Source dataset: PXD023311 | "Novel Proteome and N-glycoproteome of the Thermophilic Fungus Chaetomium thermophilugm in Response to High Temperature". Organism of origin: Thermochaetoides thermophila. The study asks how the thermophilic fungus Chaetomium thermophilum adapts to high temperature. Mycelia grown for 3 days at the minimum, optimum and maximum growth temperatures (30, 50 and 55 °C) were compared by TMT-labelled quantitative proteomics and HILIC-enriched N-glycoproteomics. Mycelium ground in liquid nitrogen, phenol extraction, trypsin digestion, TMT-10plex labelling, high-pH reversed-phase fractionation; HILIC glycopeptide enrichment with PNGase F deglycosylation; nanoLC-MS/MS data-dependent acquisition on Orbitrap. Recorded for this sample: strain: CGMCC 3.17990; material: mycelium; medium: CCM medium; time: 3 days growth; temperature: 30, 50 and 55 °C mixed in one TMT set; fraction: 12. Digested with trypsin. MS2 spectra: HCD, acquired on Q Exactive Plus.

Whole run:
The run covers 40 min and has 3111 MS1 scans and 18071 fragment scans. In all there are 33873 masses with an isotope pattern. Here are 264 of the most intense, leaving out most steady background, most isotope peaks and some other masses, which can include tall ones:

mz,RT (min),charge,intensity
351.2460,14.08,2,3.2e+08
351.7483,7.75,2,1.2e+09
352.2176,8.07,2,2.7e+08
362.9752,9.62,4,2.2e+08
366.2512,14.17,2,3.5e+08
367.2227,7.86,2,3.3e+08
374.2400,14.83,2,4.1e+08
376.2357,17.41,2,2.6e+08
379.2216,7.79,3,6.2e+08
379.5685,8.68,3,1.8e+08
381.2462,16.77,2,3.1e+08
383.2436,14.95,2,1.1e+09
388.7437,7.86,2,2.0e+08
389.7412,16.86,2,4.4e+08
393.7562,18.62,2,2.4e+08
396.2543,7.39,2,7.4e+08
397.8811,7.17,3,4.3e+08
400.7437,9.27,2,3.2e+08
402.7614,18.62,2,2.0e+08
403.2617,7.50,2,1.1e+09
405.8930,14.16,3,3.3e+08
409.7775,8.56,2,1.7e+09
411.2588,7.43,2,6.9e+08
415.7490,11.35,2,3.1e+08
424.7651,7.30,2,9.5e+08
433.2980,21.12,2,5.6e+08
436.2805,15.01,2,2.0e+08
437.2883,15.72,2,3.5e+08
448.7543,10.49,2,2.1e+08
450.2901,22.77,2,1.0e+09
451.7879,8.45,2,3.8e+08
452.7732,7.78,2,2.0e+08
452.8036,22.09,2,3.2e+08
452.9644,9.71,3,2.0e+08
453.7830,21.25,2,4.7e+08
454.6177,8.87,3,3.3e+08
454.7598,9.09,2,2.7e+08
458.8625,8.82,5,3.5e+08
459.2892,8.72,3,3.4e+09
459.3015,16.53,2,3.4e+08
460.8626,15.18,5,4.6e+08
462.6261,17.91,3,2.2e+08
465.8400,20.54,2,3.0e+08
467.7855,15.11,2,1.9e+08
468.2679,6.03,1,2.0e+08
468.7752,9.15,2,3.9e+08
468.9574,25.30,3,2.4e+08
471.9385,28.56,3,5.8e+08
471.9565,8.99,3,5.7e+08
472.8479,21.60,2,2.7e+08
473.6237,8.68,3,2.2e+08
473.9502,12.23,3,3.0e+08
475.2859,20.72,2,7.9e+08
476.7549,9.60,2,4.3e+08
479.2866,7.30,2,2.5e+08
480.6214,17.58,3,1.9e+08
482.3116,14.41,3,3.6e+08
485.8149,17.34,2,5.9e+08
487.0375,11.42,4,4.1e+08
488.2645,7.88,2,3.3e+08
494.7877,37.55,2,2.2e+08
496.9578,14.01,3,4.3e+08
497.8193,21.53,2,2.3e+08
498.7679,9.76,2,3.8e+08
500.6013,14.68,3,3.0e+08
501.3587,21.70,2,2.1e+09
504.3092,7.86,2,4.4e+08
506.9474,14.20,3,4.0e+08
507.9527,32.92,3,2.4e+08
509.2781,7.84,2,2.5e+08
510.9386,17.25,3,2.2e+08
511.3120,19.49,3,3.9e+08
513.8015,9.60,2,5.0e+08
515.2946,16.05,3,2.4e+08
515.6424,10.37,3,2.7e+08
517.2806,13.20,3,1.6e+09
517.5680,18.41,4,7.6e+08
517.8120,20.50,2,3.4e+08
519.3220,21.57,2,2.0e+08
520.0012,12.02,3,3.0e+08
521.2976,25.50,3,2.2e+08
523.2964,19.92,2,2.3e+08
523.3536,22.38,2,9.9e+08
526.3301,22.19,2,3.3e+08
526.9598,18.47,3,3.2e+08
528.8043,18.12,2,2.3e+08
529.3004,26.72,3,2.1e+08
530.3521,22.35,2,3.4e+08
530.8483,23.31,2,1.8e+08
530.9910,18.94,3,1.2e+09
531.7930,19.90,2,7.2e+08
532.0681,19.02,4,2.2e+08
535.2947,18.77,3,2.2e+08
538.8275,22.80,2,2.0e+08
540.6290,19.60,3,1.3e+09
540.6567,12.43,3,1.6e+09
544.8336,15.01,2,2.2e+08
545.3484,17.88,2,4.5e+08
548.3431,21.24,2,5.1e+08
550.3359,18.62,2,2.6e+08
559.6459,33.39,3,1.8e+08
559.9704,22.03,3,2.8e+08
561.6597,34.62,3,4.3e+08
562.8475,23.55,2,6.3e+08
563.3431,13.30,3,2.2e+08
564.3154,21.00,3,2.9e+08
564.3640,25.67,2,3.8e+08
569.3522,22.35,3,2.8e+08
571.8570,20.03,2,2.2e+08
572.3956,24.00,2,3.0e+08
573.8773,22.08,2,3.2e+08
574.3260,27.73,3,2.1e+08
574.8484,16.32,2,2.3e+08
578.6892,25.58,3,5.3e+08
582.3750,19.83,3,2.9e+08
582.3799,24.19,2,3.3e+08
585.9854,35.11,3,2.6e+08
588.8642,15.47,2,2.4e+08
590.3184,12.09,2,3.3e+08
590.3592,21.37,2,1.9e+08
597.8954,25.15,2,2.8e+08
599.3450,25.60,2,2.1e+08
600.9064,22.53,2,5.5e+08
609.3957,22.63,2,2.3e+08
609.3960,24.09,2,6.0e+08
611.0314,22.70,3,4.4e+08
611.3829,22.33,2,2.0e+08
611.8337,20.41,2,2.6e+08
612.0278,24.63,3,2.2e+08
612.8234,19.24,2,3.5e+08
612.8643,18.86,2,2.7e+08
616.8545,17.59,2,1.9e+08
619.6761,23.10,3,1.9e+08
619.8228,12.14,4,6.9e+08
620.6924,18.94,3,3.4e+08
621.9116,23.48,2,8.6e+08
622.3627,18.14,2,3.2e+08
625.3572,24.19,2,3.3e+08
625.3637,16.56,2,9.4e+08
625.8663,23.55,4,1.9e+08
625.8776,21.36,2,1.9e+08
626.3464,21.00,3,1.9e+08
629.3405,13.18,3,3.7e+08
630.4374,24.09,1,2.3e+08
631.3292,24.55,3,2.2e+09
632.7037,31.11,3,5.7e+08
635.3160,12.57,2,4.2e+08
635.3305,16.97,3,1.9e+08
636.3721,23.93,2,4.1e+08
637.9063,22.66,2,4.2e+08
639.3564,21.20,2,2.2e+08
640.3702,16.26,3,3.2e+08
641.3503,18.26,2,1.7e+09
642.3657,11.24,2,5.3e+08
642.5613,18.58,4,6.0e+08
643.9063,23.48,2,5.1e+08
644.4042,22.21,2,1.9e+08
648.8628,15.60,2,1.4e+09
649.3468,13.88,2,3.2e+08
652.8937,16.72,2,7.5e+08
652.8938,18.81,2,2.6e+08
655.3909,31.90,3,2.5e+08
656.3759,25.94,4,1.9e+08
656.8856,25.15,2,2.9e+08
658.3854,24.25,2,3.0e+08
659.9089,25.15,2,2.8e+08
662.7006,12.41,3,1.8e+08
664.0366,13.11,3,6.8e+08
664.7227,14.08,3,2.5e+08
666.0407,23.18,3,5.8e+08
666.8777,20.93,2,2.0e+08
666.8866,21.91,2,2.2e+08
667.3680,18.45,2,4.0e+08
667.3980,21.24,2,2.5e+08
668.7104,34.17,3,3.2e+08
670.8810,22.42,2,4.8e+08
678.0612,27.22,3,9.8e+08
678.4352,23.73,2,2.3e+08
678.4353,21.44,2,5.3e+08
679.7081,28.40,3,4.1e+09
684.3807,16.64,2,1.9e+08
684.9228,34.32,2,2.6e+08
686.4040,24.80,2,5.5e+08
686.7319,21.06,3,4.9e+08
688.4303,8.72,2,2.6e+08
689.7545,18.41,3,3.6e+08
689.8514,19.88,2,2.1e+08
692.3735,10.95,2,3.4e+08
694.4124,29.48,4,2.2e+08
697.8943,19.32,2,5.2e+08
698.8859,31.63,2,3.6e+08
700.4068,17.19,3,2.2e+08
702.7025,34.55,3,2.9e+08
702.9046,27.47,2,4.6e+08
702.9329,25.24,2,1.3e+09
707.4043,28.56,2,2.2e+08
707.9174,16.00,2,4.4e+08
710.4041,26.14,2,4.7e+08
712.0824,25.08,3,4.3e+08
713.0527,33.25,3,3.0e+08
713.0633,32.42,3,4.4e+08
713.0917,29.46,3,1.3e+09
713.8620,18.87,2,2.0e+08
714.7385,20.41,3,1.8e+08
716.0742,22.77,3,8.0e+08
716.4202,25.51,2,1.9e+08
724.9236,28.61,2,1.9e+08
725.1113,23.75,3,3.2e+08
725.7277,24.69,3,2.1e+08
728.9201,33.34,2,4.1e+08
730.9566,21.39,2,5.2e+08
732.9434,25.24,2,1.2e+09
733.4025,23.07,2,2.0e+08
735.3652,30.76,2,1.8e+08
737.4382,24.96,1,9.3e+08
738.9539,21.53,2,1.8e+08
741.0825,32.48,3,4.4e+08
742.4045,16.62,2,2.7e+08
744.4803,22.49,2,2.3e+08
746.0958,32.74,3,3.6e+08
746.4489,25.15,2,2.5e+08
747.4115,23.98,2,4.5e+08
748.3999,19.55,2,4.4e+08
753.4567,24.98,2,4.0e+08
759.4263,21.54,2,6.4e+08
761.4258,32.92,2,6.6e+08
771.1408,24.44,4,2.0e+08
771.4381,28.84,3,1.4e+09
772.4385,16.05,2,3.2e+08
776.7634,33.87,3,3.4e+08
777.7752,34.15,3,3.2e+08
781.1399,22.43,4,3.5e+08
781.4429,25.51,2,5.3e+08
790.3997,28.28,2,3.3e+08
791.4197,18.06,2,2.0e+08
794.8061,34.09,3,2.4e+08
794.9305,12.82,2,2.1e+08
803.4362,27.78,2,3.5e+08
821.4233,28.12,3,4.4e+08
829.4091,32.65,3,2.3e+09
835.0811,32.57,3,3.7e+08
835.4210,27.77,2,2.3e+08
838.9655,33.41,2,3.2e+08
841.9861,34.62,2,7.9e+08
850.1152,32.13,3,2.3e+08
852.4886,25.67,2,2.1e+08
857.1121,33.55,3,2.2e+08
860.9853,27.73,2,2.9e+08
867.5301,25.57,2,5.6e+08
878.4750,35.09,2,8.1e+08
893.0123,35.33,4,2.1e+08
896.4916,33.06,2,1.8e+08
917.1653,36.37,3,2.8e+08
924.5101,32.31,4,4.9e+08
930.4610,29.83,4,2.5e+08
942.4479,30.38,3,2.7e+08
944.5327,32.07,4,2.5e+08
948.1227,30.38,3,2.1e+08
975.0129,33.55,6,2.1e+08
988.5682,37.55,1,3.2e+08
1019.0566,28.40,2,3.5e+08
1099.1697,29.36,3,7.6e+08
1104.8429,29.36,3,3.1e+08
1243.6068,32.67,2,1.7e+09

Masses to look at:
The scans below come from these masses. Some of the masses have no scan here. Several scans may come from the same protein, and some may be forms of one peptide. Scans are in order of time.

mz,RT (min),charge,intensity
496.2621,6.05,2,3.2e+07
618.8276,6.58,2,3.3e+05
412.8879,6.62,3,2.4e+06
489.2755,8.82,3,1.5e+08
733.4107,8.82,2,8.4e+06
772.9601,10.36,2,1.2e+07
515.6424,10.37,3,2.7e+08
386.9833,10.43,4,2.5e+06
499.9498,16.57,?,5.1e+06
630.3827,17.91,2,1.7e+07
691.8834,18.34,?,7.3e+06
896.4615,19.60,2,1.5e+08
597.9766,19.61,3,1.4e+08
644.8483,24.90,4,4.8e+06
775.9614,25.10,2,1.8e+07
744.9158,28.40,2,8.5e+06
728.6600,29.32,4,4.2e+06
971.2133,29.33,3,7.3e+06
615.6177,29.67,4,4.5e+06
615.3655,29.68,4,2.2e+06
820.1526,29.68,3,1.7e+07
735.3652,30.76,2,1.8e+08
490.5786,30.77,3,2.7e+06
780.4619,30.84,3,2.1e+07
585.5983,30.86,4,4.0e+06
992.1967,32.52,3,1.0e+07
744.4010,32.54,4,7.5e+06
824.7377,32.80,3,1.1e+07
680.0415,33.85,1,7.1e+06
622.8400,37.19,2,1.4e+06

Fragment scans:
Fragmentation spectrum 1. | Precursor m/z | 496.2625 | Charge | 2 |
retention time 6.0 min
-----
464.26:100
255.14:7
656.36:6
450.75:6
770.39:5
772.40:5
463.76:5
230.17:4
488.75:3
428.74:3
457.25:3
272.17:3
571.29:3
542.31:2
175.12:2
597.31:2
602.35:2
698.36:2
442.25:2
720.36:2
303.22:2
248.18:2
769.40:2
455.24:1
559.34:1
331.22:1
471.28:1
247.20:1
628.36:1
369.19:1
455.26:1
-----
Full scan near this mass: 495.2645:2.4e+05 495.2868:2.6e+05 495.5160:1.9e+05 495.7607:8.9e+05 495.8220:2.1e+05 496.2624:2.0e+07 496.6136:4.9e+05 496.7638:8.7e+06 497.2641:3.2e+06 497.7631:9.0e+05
Best candidate: (+229.16)-TGM(+15.99)ANPR
Reliability: very likely
Protein: Putative FAD binding protein (CTHT_0046740, G0S9Q6, Chaetomium thermophilum)
Matched peaks:
- 175.12: y1
- 230.17: tag ion
- 255.14: y2-NH3
- 272.17: y2
- 303.22: a1
- 331.22: b1
- 369.19: y3-NH3
- 457.25: y4
- 464.26: parent-CH4SO^2+
- 471.28: b3-CH4SO
- 542.31: b4-CH4SO
- 597.31: y6-CH4SO
- 656.36: b5-CH4SO
- 720.36: b5

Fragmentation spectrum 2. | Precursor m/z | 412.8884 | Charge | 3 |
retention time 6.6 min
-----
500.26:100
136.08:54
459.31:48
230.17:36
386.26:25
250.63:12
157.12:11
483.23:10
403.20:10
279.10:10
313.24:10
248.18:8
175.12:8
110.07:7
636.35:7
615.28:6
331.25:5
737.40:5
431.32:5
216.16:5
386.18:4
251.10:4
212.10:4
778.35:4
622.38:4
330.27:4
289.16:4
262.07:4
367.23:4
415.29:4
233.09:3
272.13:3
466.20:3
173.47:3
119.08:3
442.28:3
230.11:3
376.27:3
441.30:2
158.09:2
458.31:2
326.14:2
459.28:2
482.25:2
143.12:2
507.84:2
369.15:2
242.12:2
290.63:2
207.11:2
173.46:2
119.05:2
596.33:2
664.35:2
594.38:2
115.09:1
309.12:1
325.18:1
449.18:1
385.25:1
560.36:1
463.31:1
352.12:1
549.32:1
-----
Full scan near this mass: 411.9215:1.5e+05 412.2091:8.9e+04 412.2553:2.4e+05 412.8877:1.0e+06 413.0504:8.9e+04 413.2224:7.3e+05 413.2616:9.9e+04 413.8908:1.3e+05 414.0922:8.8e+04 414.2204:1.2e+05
Best candidate: TK(+229.16)YDPNNR
Reliability: near certain
Protein: Putative FAD binding protein (CTHT_0046740, G0S9Q6, Chaetomium thermophilum)
Matched peaks:
- 136.08: imm. Y
- 158.09: y1-NH3
- 175.12: y1
- 212.10: PN internal
- 230.17: tag ion
- 242.12: y4-NH3^2+
- 250.63: y4^2+
- 251.10: YD-CO internal
- 272.13: y2-NH3
- 279.10: YD internal
- 289.16: y2
- 326.14: PNN internal
- 386.18: y3-NH3
- 403.20: y3
- 431.32: a2
- 441.30: b2-H2O
- 442.28: b2-NH3
- 459.31: b2
- 482.25: y4-H2O
- 483.23: y4-NH3
- 500.26: y4
- 594.38: a3
- 615.28: y5
- 622.38: b3
- 636.35: K(+229.16)YD internal
- 737.40: b4
- 778.35: y6

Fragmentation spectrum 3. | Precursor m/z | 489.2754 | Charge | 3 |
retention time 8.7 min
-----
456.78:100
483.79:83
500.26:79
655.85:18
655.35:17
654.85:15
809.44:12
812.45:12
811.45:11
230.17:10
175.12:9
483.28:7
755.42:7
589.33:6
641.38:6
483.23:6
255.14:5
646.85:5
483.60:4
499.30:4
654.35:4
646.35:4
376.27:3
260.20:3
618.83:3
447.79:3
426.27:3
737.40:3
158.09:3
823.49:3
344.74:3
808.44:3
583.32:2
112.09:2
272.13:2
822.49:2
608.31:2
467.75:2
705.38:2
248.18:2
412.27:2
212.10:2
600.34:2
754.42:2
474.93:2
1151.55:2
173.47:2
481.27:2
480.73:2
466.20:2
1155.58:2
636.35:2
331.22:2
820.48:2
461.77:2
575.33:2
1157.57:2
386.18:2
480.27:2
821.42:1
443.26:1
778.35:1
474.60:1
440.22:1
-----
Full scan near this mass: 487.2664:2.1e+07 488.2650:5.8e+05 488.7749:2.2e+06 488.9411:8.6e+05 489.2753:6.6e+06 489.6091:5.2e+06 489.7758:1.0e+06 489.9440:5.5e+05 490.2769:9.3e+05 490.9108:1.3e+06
Relative to scan 2, this peptide measures about 229.16 Da heavier. The peaks in common include that scan's y1, y4 and y6.
Best candidate: (+229.16)-TK(+229.16)YDPNNR
Reliability: near certain
Protein: Putative FAD binding protein (CTHT_0046740, G0S9Q6, Chaetomium thermophilum)
Matched peaks:
- 112.09: imm. R-NH3
- 158.09: y1-NH3
- 175.12: y1
- 212.10: PN internal
- 230.17: tag ion
- 272.13: y2-NH3
- 331.22: b1
- 344.74: b2^2+
- 386.18: y3-NH3
- 426.27: b3^2+
- 483.23: y4-NH3
- 483.60: parent-NH3^3+
- 483.79: b4^2+
- 500.26: y4
- 589.33: b6^2+
- 636.35: K(+229.16)YD internal
- 646.35: b7^2+
- 646.85: b7^2+ iso1
- 778.35: y6

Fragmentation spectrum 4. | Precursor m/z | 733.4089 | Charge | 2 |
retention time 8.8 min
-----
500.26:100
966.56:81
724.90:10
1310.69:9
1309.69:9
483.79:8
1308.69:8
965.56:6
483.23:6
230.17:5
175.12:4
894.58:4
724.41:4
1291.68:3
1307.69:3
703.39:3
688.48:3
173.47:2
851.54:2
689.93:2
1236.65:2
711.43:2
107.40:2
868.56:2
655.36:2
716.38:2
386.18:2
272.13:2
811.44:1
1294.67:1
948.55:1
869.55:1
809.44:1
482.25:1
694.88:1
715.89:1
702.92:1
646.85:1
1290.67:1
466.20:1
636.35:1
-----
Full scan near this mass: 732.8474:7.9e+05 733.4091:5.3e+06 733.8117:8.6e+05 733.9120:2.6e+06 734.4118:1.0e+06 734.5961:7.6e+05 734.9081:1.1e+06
Same neutral mass as scan 3, in a different charge state and at about the same time. Shared peaks include that scan's b4^2+, y1 and y4.
Best candidate: (+229.16)-TK(+229.16)YDPNNR
Reliability: near certain
Protein: Putative FAD binding protein (CTHT_0046740, G0S9Q6, Chaetomium thermophilum)
Matched peaks:
- 175.12: y1
- 230.17: tag ion
- 272.13: y2-NH3
- 386.18: y3-NH3
- 482.25: y4-H2O
- 483.23: y4-NH3
- 483.79: b4^2+
- 500.26: y4
- 636.35: K(+229.16)YD internal
- 688.48: b2
- 724.41: parent-H2O^2+
- 724.90: parent-NH3^2+
- 851.54: b3
- 948.55: b4-H2O
- 966.56: b4

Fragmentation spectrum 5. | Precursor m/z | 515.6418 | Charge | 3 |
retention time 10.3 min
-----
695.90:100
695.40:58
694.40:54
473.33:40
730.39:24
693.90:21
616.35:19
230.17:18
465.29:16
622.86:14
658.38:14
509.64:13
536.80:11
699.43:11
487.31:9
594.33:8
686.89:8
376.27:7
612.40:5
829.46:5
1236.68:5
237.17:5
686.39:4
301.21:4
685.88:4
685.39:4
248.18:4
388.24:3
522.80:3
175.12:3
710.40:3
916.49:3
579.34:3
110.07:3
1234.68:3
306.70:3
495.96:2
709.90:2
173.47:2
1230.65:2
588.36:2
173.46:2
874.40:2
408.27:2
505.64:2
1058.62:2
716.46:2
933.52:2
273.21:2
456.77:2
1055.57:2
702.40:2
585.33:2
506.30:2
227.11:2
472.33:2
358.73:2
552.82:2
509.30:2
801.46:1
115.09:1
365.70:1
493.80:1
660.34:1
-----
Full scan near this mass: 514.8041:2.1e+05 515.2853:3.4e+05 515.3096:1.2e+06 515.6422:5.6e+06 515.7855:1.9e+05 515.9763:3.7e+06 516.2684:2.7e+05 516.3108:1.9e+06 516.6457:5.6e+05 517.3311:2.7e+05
Best candidate: (+229.16)-ASVENVSRPK(+229.16)
Reliability: near certain
Protein: Pyruvate carboxylase (CTHT_0073000, G0SHQ5, Chaetomium thermophilum)
Matched peaks:
- 230.17: tag ion
- 237.17: y2^2+
- 273.21: a1
- 301.21: b1
- 306.70: y3-NH3^2+
- 358.73: y4^2+
- 376.27: y1
- 388.24: b2
- 408.27: y5^2+
- 456.77: y6-NH3^2+
- 465.29: y6^2+
- 473.33: y2
- 487.31: b3
- 509.64: parent-H2O^3+
- 536.80: b8^2+
- 579.34: y8^2+
- 585.33: b9^2+
- 588.36: a4
- 612.40: y3-NH3
- 616.35: b4
- 622.86: y9^2+
- 699.43: y4-NH3
- 702.40: a5
- 716.46: y4
- 730.39: b5
- 801.46: a6
- 829.46: b6
- 916.49: b7
- 1055.57: b8-NH3
- 1058.62: y7

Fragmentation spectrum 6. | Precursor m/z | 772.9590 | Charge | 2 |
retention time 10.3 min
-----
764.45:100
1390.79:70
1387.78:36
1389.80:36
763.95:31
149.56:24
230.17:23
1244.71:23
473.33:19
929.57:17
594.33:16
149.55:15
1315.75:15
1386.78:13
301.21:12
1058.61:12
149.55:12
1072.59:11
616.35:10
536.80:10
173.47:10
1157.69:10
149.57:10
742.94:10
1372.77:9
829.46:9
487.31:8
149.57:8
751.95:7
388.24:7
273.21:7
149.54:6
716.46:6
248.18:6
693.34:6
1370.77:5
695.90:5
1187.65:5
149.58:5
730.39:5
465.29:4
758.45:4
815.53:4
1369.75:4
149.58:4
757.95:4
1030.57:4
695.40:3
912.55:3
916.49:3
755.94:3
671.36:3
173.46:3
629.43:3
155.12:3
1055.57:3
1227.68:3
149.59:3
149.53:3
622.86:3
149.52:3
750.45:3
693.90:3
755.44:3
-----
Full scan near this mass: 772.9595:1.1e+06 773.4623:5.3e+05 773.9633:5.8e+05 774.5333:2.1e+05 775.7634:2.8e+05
Same neutral mass as scan 5, in a different charge state and at about the same time. Recurring here: scan 5's b6, b7, b8^2+, y2, y4, y6^2+, y7 and y9^2+.
Best candidate: (+229.16)-ASVENVSRPK(+229.16)
Reliability: near certain
Protein: Pyruvate carboxylase (CTHT_0073000, G0SHQ5, Chaetomium thermophilum)
Matched peaks:
- 230.17: tag ion
- 273.21: a1
- 301.21: b1
- 388.24: b2
- 465.29: y6^2+
- 473.33: y2
- 487.31: b3
- 536.80: b8^2+
- 616.35: b4
- 622.86: y9^2+
- 629.43: y3
- 716.46: y4
- 730.39: b5
- 763.95: parent-H2O^2+
- 764.45: parent-NH3^2+
- 815.53: y5
- 829.46: b6
- 912.55: y6-NH3
- 916.49: b7
- 929.57: y6
- 1055.57: b8-NH3
- 1058.61: y7
- 1072.59: b8
- 1157.69: y8
- 1227.68: y9-NH3
- 1244.71: y9

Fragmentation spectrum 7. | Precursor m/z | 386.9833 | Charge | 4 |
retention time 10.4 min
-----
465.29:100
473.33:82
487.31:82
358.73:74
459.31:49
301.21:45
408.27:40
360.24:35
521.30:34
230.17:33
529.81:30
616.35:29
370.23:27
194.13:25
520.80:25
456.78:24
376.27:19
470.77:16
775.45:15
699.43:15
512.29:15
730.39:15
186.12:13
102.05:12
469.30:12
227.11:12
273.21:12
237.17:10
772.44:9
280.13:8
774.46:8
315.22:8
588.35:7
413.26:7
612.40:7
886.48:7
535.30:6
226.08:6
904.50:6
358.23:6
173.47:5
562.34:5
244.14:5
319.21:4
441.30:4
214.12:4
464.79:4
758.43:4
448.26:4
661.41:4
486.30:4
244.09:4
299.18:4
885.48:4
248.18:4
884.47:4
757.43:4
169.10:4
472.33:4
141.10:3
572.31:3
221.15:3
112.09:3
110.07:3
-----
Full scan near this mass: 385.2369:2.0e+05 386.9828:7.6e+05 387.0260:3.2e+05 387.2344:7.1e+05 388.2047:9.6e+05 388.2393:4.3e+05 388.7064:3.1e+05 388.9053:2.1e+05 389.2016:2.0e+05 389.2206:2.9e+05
Same neutral mass as scan 5, at another charge and at about the same time. Recurring here: scan 5's b4, b5, y1, y2, y2^2+, y4^2+, y5^2+ and y6^2+.
Best candidate: (+229.16)-ASVENVSRPK(+229.16)
Reliability: near certain
Protein: Pyruvate carboxylase (CTHT_0073000, G0SHQ5, Chaetomium thermophilum)
Matched peaks:
- 102.05: imm. E
- 112.09: imm. R-NH3
- 186.12: NV-CO internal
- 214.12: NV internal
- 226.08: EN-H2O internal
- 230.17: tag ion
- 237.17: y2^2+
- 244.09: EN internal
- 244.14: SR internal
- 273.21: a1
- 301.21: b1
- 315.22: y3^2+
- 358.73: y4^2+
- 360.24: a2
- 370.23: b2-H2O
- 376.27: y1
- 408.27: y5^2+
- 456.78: y6-NH3^2+
- 459.31: a3
- 465.29: y6^2+
- 469.30: b3-H2O
- 473.33: y2
- 487.31: b3
- 520.80: y7-H2O^2+
- 521.30: y7-NH3^2+
- 529.81: y7^2+
- 588.35: a4
- 612.40: y3-NH3
- 616.35: b4
- 699.43: y4-NH3
- 730.39: b5

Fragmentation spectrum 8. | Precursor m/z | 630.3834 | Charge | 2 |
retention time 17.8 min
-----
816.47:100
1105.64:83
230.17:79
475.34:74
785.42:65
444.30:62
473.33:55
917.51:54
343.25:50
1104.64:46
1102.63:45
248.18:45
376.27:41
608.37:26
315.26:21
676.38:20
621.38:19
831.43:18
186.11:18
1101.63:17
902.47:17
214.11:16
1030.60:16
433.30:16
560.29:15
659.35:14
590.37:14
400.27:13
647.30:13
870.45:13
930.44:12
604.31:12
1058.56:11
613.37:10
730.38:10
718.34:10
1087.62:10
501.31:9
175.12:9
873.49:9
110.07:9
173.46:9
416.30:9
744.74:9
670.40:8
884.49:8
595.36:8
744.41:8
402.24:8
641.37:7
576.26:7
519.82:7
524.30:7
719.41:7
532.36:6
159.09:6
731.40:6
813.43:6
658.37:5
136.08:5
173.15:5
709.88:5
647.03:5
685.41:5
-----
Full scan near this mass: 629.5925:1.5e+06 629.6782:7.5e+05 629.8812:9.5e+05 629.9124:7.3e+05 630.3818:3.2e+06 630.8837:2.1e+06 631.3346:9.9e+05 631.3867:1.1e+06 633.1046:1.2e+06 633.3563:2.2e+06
Best candidate: (+229.16)-LTPEDVK(+229.16)
Reliability: near certain
Protein: Pyruvate carboxylase (CTHT_0073000, G0SHQ5, Chaetomium thermophilum)
Matched peaks:
- 230.17: tag ion
- 315.26: a1
- 343.25: b1
- 376.27: y1
- 416.30: a2
- 444.30: b2
- 475.34: y2
- 590.37: y3
- 621.38: parent-H2O^2+
- 670.40: b4
- 719.41: y4
- 785.42: b5
- 816.47: y5
- 884.49: b6
- 917.51: y6

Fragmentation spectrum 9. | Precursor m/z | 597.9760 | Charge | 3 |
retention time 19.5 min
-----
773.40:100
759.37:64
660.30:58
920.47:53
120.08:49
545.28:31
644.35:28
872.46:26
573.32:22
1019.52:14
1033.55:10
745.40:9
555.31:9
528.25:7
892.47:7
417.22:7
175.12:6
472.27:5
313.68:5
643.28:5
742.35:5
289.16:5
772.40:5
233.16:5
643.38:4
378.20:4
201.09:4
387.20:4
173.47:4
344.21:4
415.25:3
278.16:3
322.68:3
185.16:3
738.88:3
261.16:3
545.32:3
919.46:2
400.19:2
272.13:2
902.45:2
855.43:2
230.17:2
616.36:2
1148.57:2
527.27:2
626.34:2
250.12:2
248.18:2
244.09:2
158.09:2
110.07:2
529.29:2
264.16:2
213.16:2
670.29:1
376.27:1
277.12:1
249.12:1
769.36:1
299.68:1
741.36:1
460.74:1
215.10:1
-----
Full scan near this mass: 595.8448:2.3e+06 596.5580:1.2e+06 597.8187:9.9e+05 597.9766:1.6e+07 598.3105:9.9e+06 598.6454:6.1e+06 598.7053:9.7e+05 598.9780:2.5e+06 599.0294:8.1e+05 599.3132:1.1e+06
Best candidate: (+229.16)-NAGTAEFLVDQQNR
Reliability: near certain
Protein: Pyruvate carboxylase (CTHT_0073000, G0SHQ5, Chaetomium thermophilum)
Matched peaks:
- 120.08: imm. F
- 158.09: y1-NH3
- 175.12: y1
- 185.16: LV-CO internal
- 201.09: AE internal
- 213.16: LV internal
- 215.10: VD internal
- 230.17: tag ion
- 233.16: FL-CO internal
- 244.09: DQ internal
- 249.12: EF-CO internal
- 261.16: FL internal
- 272.13: y2-NH3
- 277.12: EF internal
- 289.16: y2
- 344.21: b1
- 400.19: y3-NH3
- 415.25: b2
- 417.22: y3
- 472.27: b3
- 527.27: y4-H2O
- 528.25: y4-NH3
- 545.28: y4
- 545.32: a4
- 555.31: b4-H2O
- 573.32: b4
- 616.36: a5
- 626.34: b5-H2O
- 643.28: y5-NH3
- 644.35: b5
- 660.30: y5
- 741.36: y6-H2O
- 742.35: y6-NH3
- 745.40: a6
- 759.37: y6
- 773.40: b6
- 855.43: y7-NH3
- 872.46: y7
- 892.47: a7
- 902.45: b7-H2O
- 920.47: b7
- 1019.52: y8
- 1033.55: b8
- 1148.57: y9

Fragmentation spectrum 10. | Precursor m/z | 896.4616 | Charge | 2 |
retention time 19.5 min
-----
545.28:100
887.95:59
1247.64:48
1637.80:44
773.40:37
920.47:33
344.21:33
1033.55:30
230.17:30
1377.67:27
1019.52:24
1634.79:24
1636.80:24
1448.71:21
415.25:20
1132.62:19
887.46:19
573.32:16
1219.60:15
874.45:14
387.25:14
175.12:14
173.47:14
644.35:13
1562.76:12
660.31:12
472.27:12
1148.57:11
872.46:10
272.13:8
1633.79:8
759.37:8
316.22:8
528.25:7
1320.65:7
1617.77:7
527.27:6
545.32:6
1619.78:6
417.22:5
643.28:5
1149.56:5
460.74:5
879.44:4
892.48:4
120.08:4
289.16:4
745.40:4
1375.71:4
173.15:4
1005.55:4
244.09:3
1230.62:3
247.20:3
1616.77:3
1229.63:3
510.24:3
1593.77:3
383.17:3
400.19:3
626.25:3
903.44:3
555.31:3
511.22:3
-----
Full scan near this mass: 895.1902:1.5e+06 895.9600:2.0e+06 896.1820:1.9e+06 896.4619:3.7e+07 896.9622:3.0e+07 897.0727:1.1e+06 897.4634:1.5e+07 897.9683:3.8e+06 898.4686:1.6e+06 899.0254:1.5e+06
The same neutral mass as scan 9, at another charge and at about the same time. Recurring here: that scan's y2, y3, y4, y5, y6, y7, y8 and y9.
Best candidate: (+229.16)-NAGTAEFLVDQQNR
Reliability: near certain
Protein: Pyruvate carboxylase (CTHT_0073000, G0SHQ5, Chaetomium thermophilum)
Matched peaks:
- 120.08: imm. F
- 175.12: y1
- 230.17: tag ion
- 244.09: DQ internal
- 272.13: y2-NH3
- 289.16: y2
- 316.22: a1
- 344.21: b1
- 387.25: a2
- 400.19: y3-NH3
- 415.25: b2
- 417.22: y3
- 472.27: b3
- 527.27: y4-H2O
- 528.25: y4-NH3
- 545.28: y4
- 545.32: a4
- 555.31: b4-H2O
- 573.32: b4
- 643.28: y5-NH3
- 644.35: b5
- 660.31: y5
- 745.40: a6
- 759.37: y6
- 773.40: b6
- 872.46: y7
- 887.46: parent-H2O^2+
- 887.95: parent-NH3^2+
- 892.48: a7
- 903.44: b7-NH3
- 920.47: b7
- 1005.55: a8
- 1019.52: y8
- 1033.55: b8
- 1132.62: b9
- 1148.57: y9
- 1219.60: y10
- 1229.63: b10-H2O
- 1230.62: b10-NH3
- 1247.64: b10
- 1320.65: y11
- 1375.71: b11
- 1377.67: y12
- 1448.71: y13

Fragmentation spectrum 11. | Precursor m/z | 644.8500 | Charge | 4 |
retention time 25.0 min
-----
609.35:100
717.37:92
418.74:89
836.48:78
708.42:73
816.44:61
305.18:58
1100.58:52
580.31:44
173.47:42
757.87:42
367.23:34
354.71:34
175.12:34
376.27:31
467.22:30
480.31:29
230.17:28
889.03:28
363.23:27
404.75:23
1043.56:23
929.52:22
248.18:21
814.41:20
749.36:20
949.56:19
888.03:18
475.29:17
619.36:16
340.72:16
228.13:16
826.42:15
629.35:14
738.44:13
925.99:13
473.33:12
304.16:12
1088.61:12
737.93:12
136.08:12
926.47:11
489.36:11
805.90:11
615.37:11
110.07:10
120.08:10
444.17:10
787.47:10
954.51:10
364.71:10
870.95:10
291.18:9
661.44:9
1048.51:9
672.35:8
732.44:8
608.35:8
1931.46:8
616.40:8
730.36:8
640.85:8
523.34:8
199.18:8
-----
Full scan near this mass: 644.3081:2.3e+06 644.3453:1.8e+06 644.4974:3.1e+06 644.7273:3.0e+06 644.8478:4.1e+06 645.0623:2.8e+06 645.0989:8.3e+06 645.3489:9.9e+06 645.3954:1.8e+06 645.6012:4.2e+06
Best candidate: (+229.16)-HIEVQLLGDNQGNIVHLYER
Reliability: near certain
Protein: Pyruvate carboxylase (CTHT_0073000, G0SHQ5, Chaetomium thermophilum)
Matched peaks:
- 110.07: imm. H
- 136.08: imm. Y
- 175.12: y1
- 228.13: VQ internal
- 230.17: tag ion
- 304.16: y2
- 305.18: b3^2+
- 354.71: b4^2+
- 367.23: b1
- 418.74: b5^2+
- 467.22: y3
- 475.29: b6^2+
- 480.31: b2
- 580.31: y4
- 609.35: b3
- 708.42: b4
- 717.37: y5
- 749.36: y13-NH3^2+
- 757.87: y13^2+
- 805.90: y14-NH3^2+
- 814.41: y14^2+
- 816.44: y6
- 836.48: b5
- 870.95: y15^2+
- 926.47: y16-NH3^2+
- 929.52: y7
- 949.56: b6
- 1043.56: y8
- 1100.58: y9

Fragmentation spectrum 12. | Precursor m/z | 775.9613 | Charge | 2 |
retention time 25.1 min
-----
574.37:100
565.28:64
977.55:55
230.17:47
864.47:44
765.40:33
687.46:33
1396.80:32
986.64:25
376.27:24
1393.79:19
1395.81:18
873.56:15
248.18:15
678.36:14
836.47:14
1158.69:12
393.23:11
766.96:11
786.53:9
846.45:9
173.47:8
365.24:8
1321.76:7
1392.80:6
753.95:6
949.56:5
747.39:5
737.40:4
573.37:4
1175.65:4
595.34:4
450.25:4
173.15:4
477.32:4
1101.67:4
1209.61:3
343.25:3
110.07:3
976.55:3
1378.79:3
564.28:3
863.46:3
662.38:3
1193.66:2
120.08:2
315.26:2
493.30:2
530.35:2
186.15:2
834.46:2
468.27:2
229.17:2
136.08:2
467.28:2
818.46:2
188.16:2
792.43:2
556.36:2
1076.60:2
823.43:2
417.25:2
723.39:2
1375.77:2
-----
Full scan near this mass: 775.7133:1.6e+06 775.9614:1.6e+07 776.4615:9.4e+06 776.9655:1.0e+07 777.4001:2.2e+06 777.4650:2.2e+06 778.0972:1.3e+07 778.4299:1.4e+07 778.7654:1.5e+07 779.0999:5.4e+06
Best candidate: (+229.16)-YGDLSVLPTK(+229.16)
Reliability: near certain
Protein: Pyruvate carboxylase (CTHT_0073000, G0SHQ5, Chaetomium thermophilum)
Matched peaks:
- 136.08: imm. Y
- 230.17: tag ion
- 365.24: a1
- 376.27: y1
- 393.23: b1
- 450.25: b2
- 477.32: y2
- 556.36: y3-H2O
- 565.28: b3
- 574.37: y3
- 678.36: b4
- 687.46: y4
- 737.40: a5
- 747.39: b5-H2O
- 765.40: b5
- 766.96: parent-H2O^2+
- 786.53: y5
- 836.47: a6
- 846.45: b6-H2O
- 864.47: b6
- 873.56: y6
- 949.56: a7
- 977.55: b7
- 986.64: y7
- 1101.67: y8
- 1158.69: y9
- 1175.65: b9

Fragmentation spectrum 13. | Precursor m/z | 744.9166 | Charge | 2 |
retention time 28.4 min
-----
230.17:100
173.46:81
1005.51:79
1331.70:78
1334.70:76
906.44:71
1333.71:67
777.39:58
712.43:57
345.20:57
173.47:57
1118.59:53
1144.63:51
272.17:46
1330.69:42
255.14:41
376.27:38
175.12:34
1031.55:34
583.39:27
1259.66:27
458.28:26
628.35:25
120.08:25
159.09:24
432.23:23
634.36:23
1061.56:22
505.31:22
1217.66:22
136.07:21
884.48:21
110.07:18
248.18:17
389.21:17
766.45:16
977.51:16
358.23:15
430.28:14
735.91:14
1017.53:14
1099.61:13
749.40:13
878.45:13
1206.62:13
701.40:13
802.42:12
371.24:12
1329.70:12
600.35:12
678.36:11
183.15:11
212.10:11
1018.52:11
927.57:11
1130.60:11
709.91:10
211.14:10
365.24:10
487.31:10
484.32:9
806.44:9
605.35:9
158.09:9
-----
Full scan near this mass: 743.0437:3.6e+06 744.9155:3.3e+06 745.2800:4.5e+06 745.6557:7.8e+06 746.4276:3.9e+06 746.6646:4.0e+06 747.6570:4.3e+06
Best candidate: (+229.16)-DLFGDEVIVPR
Reliability: near certain
Protein: Actin-related protein 4 (CTHT_0055020, G0SBW4, Chaetomium thermophilum)
Matched peaks:
- 120.08: imm. F
- 158.09: y1-NH3
- 175.12: y1
- 230.17: tag ion
- 255.14: y2-NH3
- 272.17: y2
- 345.20: b1
- 371.24: y3
- 430.28: a2
- 458.28: b2
- 484.32: y4
- 583.39: y5
- 605.35: b3
- 712.43: y6
- 735.91: parent-H2O^2+
- 749.40: a5
- 777.39: b5
- 878.45: a6
- 884.48: y8
- 906.44: b6
- 977.51: a7
- 1005.51: b7
- 1031.55: y9
- 1118.59: b8
- 1144.63: y10
- 1217.66: b9

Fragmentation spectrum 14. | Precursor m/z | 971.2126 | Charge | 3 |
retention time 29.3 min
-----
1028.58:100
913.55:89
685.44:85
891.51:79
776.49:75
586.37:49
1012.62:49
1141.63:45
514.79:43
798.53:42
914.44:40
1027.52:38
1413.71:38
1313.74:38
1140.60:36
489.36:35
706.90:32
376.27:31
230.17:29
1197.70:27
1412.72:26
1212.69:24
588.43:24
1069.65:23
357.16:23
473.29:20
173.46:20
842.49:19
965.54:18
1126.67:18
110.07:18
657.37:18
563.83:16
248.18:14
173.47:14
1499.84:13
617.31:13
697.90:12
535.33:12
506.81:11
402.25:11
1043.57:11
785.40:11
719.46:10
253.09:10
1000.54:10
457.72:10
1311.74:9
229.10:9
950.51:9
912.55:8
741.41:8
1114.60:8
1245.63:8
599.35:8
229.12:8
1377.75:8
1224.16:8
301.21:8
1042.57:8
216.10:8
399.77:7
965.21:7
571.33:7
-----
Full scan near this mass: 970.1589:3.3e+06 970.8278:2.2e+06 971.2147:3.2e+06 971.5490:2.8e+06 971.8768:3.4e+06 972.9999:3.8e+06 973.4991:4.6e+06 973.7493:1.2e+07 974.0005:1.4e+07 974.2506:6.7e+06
Best candidate: (+229.16)-ATALVIDVGGANTSVTAIHDGMVLK(+229.16)
Reliability: near certain
Protein: Actin-related protein 4 (CTHT_0055020, G0SBW4, Chaetomium thermophilum)
Matched peaks:
- 110.07: imm. H
- 216.10: NT internal
- 229.12: ID internal
- 230.17: tag ion
- 253.09: HD internal
- 301.21: b1
- 376.27: y1
- 402.25: b2
- 473.29: b3
- 489.36: y2
- 514.79: y7^2+
- 571.33: y8^2+
- 586.37: b4
- 588.43: y3
- 657.37: y10^2+
- 685.44: b5
- 697.90: y11-H2O^2+
- 706.90: y11^2+
- 719.46: y4
- 741.41: y12-H2O^2+
- 776.49: y5
- 798.53: b6
- 891.51: y6
- 913.55: b7
- 950.51: y17^2+
- 965.21: parent-H2O^3+
- 965.54: parent-NH3^3+
- 1012.62: b8
- 1028.58: y7
- 1069.65: b9
- 1126.67: b10
- 1197.70: b11
- 1212.69: y9
- 1311.74: b12
- 1313.74: y10
- 1499.84: b14

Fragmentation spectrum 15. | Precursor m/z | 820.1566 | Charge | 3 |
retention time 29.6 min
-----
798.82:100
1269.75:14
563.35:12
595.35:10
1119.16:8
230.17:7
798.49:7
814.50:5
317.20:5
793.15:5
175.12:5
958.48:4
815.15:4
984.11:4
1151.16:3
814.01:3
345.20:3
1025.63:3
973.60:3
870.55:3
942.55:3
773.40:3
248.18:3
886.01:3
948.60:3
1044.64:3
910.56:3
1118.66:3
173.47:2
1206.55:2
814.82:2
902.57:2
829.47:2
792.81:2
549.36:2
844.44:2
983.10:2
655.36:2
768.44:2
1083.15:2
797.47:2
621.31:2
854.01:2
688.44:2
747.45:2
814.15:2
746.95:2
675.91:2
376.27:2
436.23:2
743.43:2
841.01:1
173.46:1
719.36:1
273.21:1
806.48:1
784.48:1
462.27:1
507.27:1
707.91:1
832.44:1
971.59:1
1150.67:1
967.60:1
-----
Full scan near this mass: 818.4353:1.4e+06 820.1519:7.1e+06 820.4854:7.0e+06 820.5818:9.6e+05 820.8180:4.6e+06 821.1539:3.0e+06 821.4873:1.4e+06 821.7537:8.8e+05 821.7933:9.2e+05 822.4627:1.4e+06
Best candidate: (+229.16)-DM(+15.99)AGVLK(+229.16)PQAATILISSIR
Reliability: very likely
Protein: Pyruvate carboxylase (CTHT_0073000, G0SHQ5, Chaetomium thermophilum)
Matched peaks:
- 175.12: y1
- 230.17: tag ion
- 317.20: a1
- 345.20: b1
- 462.27: y4
- 595.35: b7^2+
- 655.36: b5-CH4SO
- 688.44: y6
- 707.91: b9^2+
- 719.36: b5
- 743.43: b10^2+
- 768.44: b6-CH4SO
- 798.82: parent-CH4SO^3+
- 814.01: y13^2+
- 814.15: parent-H2O^3+
- 829.47: b12^2+
- 832.44: b6
- 870.55: y14^2+
- 886.01: b13^2+
- 902.57: y8
- 942.55: b14^2+
- 948.60: y16^2+
- 973.60: y9
- 984.11: y17^2+
- 1044.64: y10
- 1269.75: y12

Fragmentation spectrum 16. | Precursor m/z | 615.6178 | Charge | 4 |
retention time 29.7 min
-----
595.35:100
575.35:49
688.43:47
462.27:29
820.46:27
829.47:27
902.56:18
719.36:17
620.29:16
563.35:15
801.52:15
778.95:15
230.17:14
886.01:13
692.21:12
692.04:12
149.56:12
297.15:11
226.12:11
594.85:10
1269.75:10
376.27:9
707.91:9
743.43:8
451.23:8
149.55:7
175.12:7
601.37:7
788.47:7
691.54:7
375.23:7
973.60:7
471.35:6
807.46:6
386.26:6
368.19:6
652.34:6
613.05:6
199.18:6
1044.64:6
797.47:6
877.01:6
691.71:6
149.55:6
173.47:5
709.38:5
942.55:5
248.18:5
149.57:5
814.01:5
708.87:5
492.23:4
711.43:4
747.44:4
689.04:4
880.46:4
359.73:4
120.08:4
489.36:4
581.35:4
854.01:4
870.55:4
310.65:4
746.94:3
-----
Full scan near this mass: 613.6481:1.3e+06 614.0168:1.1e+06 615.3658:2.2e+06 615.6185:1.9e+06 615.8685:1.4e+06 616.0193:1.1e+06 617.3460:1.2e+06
Best candidate: (+229.16)-DM(+15.99)AGVLK(+229.16)PQAATILISSIR via the M+1 peak
Reliability: near certain
Protein: Pyruvate carboxylase (CTHT_0073000, G0SHQ5, Chaetomium thermophilum)
Matched peaks:
- 175.12: y1
- 226.12: PQ internal
- 230.17: tag ion
- 297.15: PQA internal
- 368.19: PQAA internal
- 375.23: y3
- 462.27: y4
- 471.35: LK(+229.16) internal
- 492.23: b2
- 575.35: y5
- 595.35: b7^2+
- 620.29: b4
- 688.43: y6
- 707.91: b9^2+
- 719.36: b5
- 743.43: b10^2+
- 778.95: b11^2+
- 801.52: y7
- 814.01: y13^2+
- 820.46: b12-H2O^2+
- 829.47: b12^2+
- 870.55: y14^2+
- 877.01: b13-H2O^2+
- 886.01: b13^2+
- 902.56: y8
- 942.55: b14^2+
- 973.60: y9
- 1044.64: y10
- 1269.75: y12

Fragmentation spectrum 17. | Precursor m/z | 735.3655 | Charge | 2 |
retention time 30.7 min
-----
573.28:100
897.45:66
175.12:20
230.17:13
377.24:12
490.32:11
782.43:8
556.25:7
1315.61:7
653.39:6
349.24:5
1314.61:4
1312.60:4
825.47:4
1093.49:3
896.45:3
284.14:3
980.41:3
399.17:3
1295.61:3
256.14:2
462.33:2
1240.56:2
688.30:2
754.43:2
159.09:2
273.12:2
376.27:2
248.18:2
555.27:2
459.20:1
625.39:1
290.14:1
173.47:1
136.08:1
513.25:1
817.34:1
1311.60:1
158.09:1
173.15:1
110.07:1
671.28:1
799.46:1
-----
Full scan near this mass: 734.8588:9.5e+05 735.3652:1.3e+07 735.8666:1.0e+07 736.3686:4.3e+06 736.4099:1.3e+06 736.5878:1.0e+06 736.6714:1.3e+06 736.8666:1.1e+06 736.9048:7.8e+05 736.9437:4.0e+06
Best candidate: (+229.16)-FLYEDPWDR
Reliability: near certain
Protein: Pyruvate carboxylase (CTHT_0073000, G0SHQ5, Chaetomium thermophilum)
Matched peaks:
- 136.08: imm. Y
- 158.09: y1-NH3
- 159.09: imm. W
- 175.12: y1
- 230.17: tag ion
- 256.14: PW-CO internal
- 273.12: y2-NH3
- 284.14: PW internal
- 290.14: y2
- 349.24: a1
- 377.24: b1
- 399.17: DPW internal
- 459.20: y3-NH3
- 462.33: a2
- 490.32: b2
- 555.27: y4-H2O
- 556.25: y4-NH3
- 573.28: y4
- 625.39: a3
- 653.39: b3
- 671.28: y5-NH3
- 688.30: y5
- 754.43: a4
- 782.43: b4
- 817.34: y6
- 897.45: b5
- 980.41: y7
- 1093.49: y8
- 1295.61: b8

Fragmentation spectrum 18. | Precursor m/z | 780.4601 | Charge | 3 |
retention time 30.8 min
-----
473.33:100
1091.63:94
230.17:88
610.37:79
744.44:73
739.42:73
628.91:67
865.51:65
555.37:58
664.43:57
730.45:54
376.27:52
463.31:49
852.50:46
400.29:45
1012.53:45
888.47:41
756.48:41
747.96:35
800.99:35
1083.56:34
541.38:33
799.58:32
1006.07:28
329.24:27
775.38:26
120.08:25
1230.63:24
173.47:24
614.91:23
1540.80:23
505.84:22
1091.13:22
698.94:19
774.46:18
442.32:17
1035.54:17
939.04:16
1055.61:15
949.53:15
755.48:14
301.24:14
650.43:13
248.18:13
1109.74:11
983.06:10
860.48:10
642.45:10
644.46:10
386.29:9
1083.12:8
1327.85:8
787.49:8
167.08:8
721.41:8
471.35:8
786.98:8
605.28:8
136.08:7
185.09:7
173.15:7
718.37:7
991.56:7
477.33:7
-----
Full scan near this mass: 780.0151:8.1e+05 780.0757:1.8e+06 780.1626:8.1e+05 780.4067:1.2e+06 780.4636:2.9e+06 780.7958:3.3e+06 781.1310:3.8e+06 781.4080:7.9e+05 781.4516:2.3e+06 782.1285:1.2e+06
Best candidate: (+229.16)-VLK(+229.16)PGGVFAC(+57.02)LEFSK(+229.16)
Reliability: near certain
Protein: 2-methoxy-6-polyprenyl-1,4-benzoquinol methylase, mitochondrial (COQ5, G0S8V1, Chaetomium thermophilum)
Matched peaks:
- 120.08: imm. F
- 230.17: tag ion
- 301.24: a1
- 329.24: b1
- 376.27: y1
- 400.29: b3^2+
- 442.32: b2
- 463.31: y2
- 471.35: LK(+229.16) internal
- 477.33: b5^2+
- 505.84: b6^2+
- 555.37: b7^2+
- 610.37: y3
- 628.91: b8^2+
- 664.43: b9^2+
- 721.41: y4-H2O
- 739.42: y4
- 744.44: b10^2+
- 774.46: parent-H2O^3+
- 799.58: b3
- 800.99: b11^2+
- 852.50: y5
- 865.51: b12^2+
- 939.04: b13^2+
- 949.53: y13^2+
- 1006.07: y14^2+
- 1012.53: y6
- 1083.56: y7
- 1109.74: b7
- 1230.63: y8
- 1327.85: b9
- 1540.80: y12

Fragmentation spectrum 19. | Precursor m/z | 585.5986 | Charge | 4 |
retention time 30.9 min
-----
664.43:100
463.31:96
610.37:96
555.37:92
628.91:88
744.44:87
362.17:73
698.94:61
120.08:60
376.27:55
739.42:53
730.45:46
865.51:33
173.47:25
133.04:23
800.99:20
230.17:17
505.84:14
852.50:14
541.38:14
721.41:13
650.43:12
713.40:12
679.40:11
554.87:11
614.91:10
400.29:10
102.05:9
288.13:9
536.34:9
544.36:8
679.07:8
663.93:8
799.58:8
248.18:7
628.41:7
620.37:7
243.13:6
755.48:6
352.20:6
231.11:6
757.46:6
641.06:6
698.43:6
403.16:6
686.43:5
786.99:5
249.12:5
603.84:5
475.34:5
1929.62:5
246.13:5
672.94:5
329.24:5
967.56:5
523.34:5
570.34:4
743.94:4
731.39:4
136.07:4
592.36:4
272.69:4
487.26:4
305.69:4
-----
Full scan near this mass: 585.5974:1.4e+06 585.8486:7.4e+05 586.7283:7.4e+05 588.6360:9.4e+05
The same neutral mass as scan 18, at another charge and at about the same time. The peaks in common include scan 18's b10^2+, b11^2+, b12^2+, y1, y2, y3, y4 and y5.
Best candidate: (+229.16)-VLK(+229.16)PGGVFAC(+57.02)LEFSK(+229.16)
Reliability: near certain
Protein: 2-methoxy-6-polyprenyl-1,4-benzoquinol methylase, mitochondrial (COQ5, G0S8V1, Chaetomium thermophilum)
Matched peaks:
- 102.05: imm. E
- 120.08: imm. F
- 133.04: imm. C(cam)
- 230.17: tag ion
- 243.13: LE internal
- 305.69: y3^2+
- 329.24: b1
- 376.27: y1
- 400.29: b3^2+
- 403.16: C(+57.02)LE internal
- 463.31: y2
- 505.84: b6^2+
- 555.37: b7^2+
- 592.36: y3-H2O
- 610.37: y3
- 628.91: b8^2+
- 664.43: b9^2+
- 721.41: y4-H2O
- 739.42: y4
- 744.44: b10^2+
- 799.58: b3
- 800.99: b11^2+
- 852.50: y5
- 865.51: b12^2+

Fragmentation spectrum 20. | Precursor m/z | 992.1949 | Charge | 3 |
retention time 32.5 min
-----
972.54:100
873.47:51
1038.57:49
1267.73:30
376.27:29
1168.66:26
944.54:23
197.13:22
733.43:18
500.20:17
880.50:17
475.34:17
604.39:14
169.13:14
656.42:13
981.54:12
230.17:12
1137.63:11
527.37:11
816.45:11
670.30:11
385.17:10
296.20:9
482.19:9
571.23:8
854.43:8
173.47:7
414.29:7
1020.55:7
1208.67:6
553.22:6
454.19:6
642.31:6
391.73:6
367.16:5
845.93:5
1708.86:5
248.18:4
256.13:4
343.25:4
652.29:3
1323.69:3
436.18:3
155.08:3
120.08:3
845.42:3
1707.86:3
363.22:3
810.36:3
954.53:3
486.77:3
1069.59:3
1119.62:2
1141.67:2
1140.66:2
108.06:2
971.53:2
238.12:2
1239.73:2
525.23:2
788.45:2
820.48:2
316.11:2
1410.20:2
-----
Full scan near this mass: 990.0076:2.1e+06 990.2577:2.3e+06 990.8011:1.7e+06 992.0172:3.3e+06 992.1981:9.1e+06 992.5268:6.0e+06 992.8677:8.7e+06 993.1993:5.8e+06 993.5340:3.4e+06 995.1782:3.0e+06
Best candidate: (+229.16)-LAIEC(+57.02)GVPVVPGTEDAVGTFEEVK(+229.16)
Reliability: near certain
Protein: Pyruvate carboxylase (CTHT_0073000, G0SHQ5, Chaetomium thermophilum)
Matched peaks:
- 120.08: imm. F
- 155.08: PG internal
- 169.13: VP-CO internal
- 197.13: VP internal
- 230.17: tag ion
- 238.12: PGT-H2O internal
- 256.13: PGT internal
- 296.20: VPV internal
- 316.11: EDA internal
- 343.25: b1
- 376.27: y1
- 385.17: PGTE internal
- 414.29: b2
- 475.34: y2
- 500.20: PGTED internal
- 527.37: b3
- 571.23: PGTEDA internal
- 604.39: y3
- 656.42: b4
- 733.43: y4
- 788.45: a5
- 816.45: b5
- 854.43: y14^2+
- 873.47: b6
- 880.50: y5
- 944.54: a7
- 954.53: b7-H2O
- 972.54: b7
- 981.54: y6
- 1020.55: y7-H2O
- 1038.57: y7
- 1069.59: b8
- 1119.62: y8-H2O
- 1137.63: y8
- 1140.66: a9
- 1141.67: a9 iso1
- 1168.66: b9
- 1208.67: y9
- 1239.73: a10
- 1267.73: b10
- 1323.69: y10
- 1707.86: y14
- 1708.86: y14 iso1

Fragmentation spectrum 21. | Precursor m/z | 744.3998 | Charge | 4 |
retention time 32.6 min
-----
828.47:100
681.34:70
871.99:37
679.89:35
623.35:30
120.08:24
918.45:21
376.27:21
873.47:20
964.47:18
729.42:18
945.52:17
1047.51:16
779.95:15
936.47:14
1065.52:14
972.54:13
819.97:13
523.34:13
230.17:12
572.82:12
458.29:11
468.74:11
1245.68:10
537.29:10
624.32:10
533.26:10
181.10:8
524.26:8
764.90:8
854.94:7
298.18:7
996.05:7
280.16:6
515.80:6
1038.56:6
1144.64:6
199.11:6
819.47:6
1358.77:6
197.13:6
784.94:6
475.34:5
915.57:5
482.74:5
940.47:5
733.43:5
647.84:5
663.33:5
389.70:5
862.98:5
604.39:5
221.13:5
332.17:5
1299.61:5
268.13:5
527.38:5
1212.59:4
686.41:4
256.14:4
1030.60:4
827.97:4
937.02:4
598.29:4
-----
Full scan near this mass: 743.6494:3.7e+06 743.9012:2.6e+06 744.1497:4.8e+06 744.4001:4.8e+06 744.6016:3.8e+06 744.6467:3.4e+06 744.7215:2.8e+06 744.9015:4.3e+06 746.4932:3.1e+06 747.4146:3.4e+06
Same neutral mass as scan 20, in a different charge state and at about the same time. The peaks in common include that scan's b3, b6, b7, y1, y2, y3, y4 and y7.
Best candidate: (+229.16)-LAIEC(+57.02)GVPVVPGTEDAVGTFEEVK(+229.16)
Reliability: very likely
Protein: Pyruvate carboxylase (CTHT_0073000, G0SHQ5, Chaetomium thermophilum)
Matched peaks:
- 120.08: imm. F
- 230.17: tag ion
- 376.27: y1
- 475.34: y2
- 527.38: b3
- 604.39: y3
- 733.43: y4
- 873.47: b6
- 972.54: b7
- 1038.56: y7

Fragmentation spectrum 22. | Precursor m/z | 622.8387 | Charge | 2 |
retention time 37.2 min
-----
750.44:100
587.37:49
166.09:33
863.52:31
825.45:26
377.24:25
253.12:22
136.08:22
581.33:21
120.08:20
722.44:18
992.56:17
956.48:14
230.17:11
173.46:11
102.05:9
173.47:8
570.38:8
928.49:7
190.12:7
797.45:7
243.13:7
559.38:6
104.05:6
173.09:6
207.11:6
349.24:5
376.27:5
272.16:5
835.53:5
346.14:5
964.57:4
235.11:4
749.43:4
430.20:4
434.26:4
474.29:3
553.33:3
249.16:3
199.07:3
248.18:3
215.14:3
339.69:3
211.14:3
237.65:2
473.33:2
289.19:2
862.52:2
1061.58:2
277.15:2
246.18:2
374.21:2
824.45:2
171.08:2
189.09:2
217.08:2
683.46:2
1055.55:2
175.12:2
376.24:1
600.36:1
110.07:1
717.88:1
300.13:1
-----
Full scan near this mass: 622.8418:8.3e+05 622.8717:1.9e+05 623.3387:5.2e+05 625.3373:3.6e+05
Best candidate: (+229.16)-FPLYLESF
Reliability: near certain
Protein: Putative FAD binding protein (CTHT_0046740, G0S9Q6, Chaetomium thermophilum)
Matched peaks:
- 102.05: imm. E
- 120.08: imm. F
- 136.08: imm. Y
- 166.09: y1
- 189.09: ES-CO internal
- 199.07: ES-H2O internal
- 211.14: PL internal
- 215.14: LE-CO internal
- 217.08: ES internal
- 230.17: tag ion
- 235.11: y2-H2O
- 243.13: LE internal
- 249.16: LY-CO internal
- 253.12: y2
- 277.15: LY internal
- 349.24: a1
- 374.21: PLY internal
- 377.24: b1
- 474.29: b2
- 559.38: a3
- 587.37: b3
- 722.44: a4
- 750.44: b4
- 835.53: a5
- 863.52: b5
- 964.57: a6
- 992.56: b6
- 1061.58: b7-H2O

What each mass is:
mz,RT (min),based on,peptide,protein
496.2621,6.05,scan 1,(+229.16)-TGM(+15.99)ANPR,Putative FAD binding protein (G0S9Q6)
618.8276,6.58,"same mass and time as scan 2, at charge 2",TK(+229.16)YDPNNR,Putative FAD binding protein (G0S9Q6)
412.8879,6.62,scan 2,TK(+229.16)YDPNNR,Putative FAD binding protein (G0S9Q6)
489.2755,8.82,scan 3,(+229.16)-TK(+229.16)YDPNNR,Putative FAD binding protein (G0S9Q6)
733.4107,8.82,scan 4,(+229.16)-TK(+229.16)YDPNNR,Putative FAD binding protein (G0S9Q6)
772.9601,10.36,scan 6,(+229.16)-ASVENVSRPK(+229.16),Pyruvate carboxylase (G0SHQ5)
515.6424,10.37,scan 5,(+229.16)-ASVENVSRPK(+229.16),Pyruvate carboxylase (G0SHQ5)
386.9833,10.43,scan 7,(+229.16)-ASVENVSRPK(+229.16),Pyruvate carboxylase (G0SHQ5)
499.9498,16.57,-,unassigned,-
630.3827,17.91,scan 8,(+229.16)-LTPEDVK(+229.16),Pyruvate carboxylase (G0SHQ5)
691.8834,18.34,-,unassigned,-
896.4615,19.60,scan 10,(+229.16)-NAGTAEFLVDQQNR,Pyruvate carboxylase (G0SHQ5)
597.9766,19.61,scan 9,(+229.16)-NAGTAEFLVDQQNR,Pyruvate carboxylase (G0SHQ5)
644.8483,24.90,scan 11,(+229.16)-HIEVQLLGDNQGNIVHLYER,Pyruvate carboxylase (G0SHQ5)
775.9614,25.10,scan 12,(+229.16)-YGDLSVLPTK(+229.16),Pyruvate carboxylase (G0SHQ5)
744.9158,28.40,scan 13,(+229.16)-DLFGDEVIVPR,Actin-related protein 4 (G0SBW4)
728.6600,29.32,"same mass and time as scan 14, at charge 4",(+229.16)-ATALVIDVGGANTSVTAIHDGMVLK(+229.16),Actin-related protein 4 (G0SBW4)
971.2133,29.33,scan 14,(+229.16)-ATALVIDVGGANTSVTAIHDGMVLK(+229.16),Actin-related protein 4 (G0SBW4)
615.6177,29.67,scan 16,(+229.16)-DM(+15.99)AGVLK(+229.16)PQAATILISSIR via the M+1 peak,Pyruvate carboxylase (G0SHQ5)
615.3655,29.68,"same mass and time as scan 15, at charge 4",(+229.16)-DM(+15.99)AGVLK(+229.16)PQAATILISSIR,Pyruvate carboxylase (G0SHQ5)
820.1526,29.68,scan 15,(+229.16)-DM(+15.99)AGVLK(+229.16)PQAATILISSIR,Pyruvate carboxylase (G0SHQ5)
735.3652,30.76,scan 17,(+229.16)-FLYEDPWDR,Pyruvate carboxylase (G0SHQ5)
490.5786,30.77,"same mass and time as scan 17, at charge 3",(+229.16)-FLYEDPWDR,Pyruvate carboxylase (G0SHQ5)
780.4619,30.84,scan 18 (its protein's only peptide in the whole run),(+229.16)-VLK(+229.16)PGGVFAC(+57.02)LEFSK(+229.16),COQ5 (rests on one peptide)
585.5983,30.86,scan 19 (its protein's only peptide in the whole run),(+229.16)-VLK(+229.16)PGGVFAC(+57.02)LEFSK(+229.16),COQ5 (rests on one peptide)
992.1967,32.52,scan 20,(+229.16)-LAIEC(+57.02)GVPVVPGTEDAVGTFEEVK(+229.16),Pyruvate carboxylase (G0SHQ5)
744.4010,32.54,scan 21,(+229.16)-LAIEC(+57.02)GVPVVPGTEDAVGTFEEVK(+229.16),Pyruvate carboxylase (G0SHQ5)
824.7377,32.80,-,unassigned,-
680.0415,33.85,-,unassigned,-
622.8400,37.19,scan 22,(+229.16)-FPLYLESF,Putative FAD binding protein (G0S9Q6)

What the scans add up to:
- Scans 1, 2, 3, 4 and 22: 3 peptides of Putative FAD binding protein (CTHT_0046740, G0S9Q6, Chaetomium thermophilum). These scans cover residues 360-374 and 499-506 of its 514 residues.
- Scans 5, 6, 7, 8, 9, 10, 11, 12, 15, 16, 17, 20 and 21: 8 peptides of Pyruvate carboxylase (CTHT_0073000, G0SHQ5, Chaetomium thermophilum). These scans cover residues 161-184, 247-266, 309-322, 630-638, 753-771, 935-941, 1035-1044 and 1103-1112 of its 1192 residues.
- Scans 13 and 14: 2 peptides of Actin-related protein 4 (CTHT_0055020, G0SBW4, Chaetomium thermophilum). These scans cover residues 58-68 and 191-215 of its 468 residues.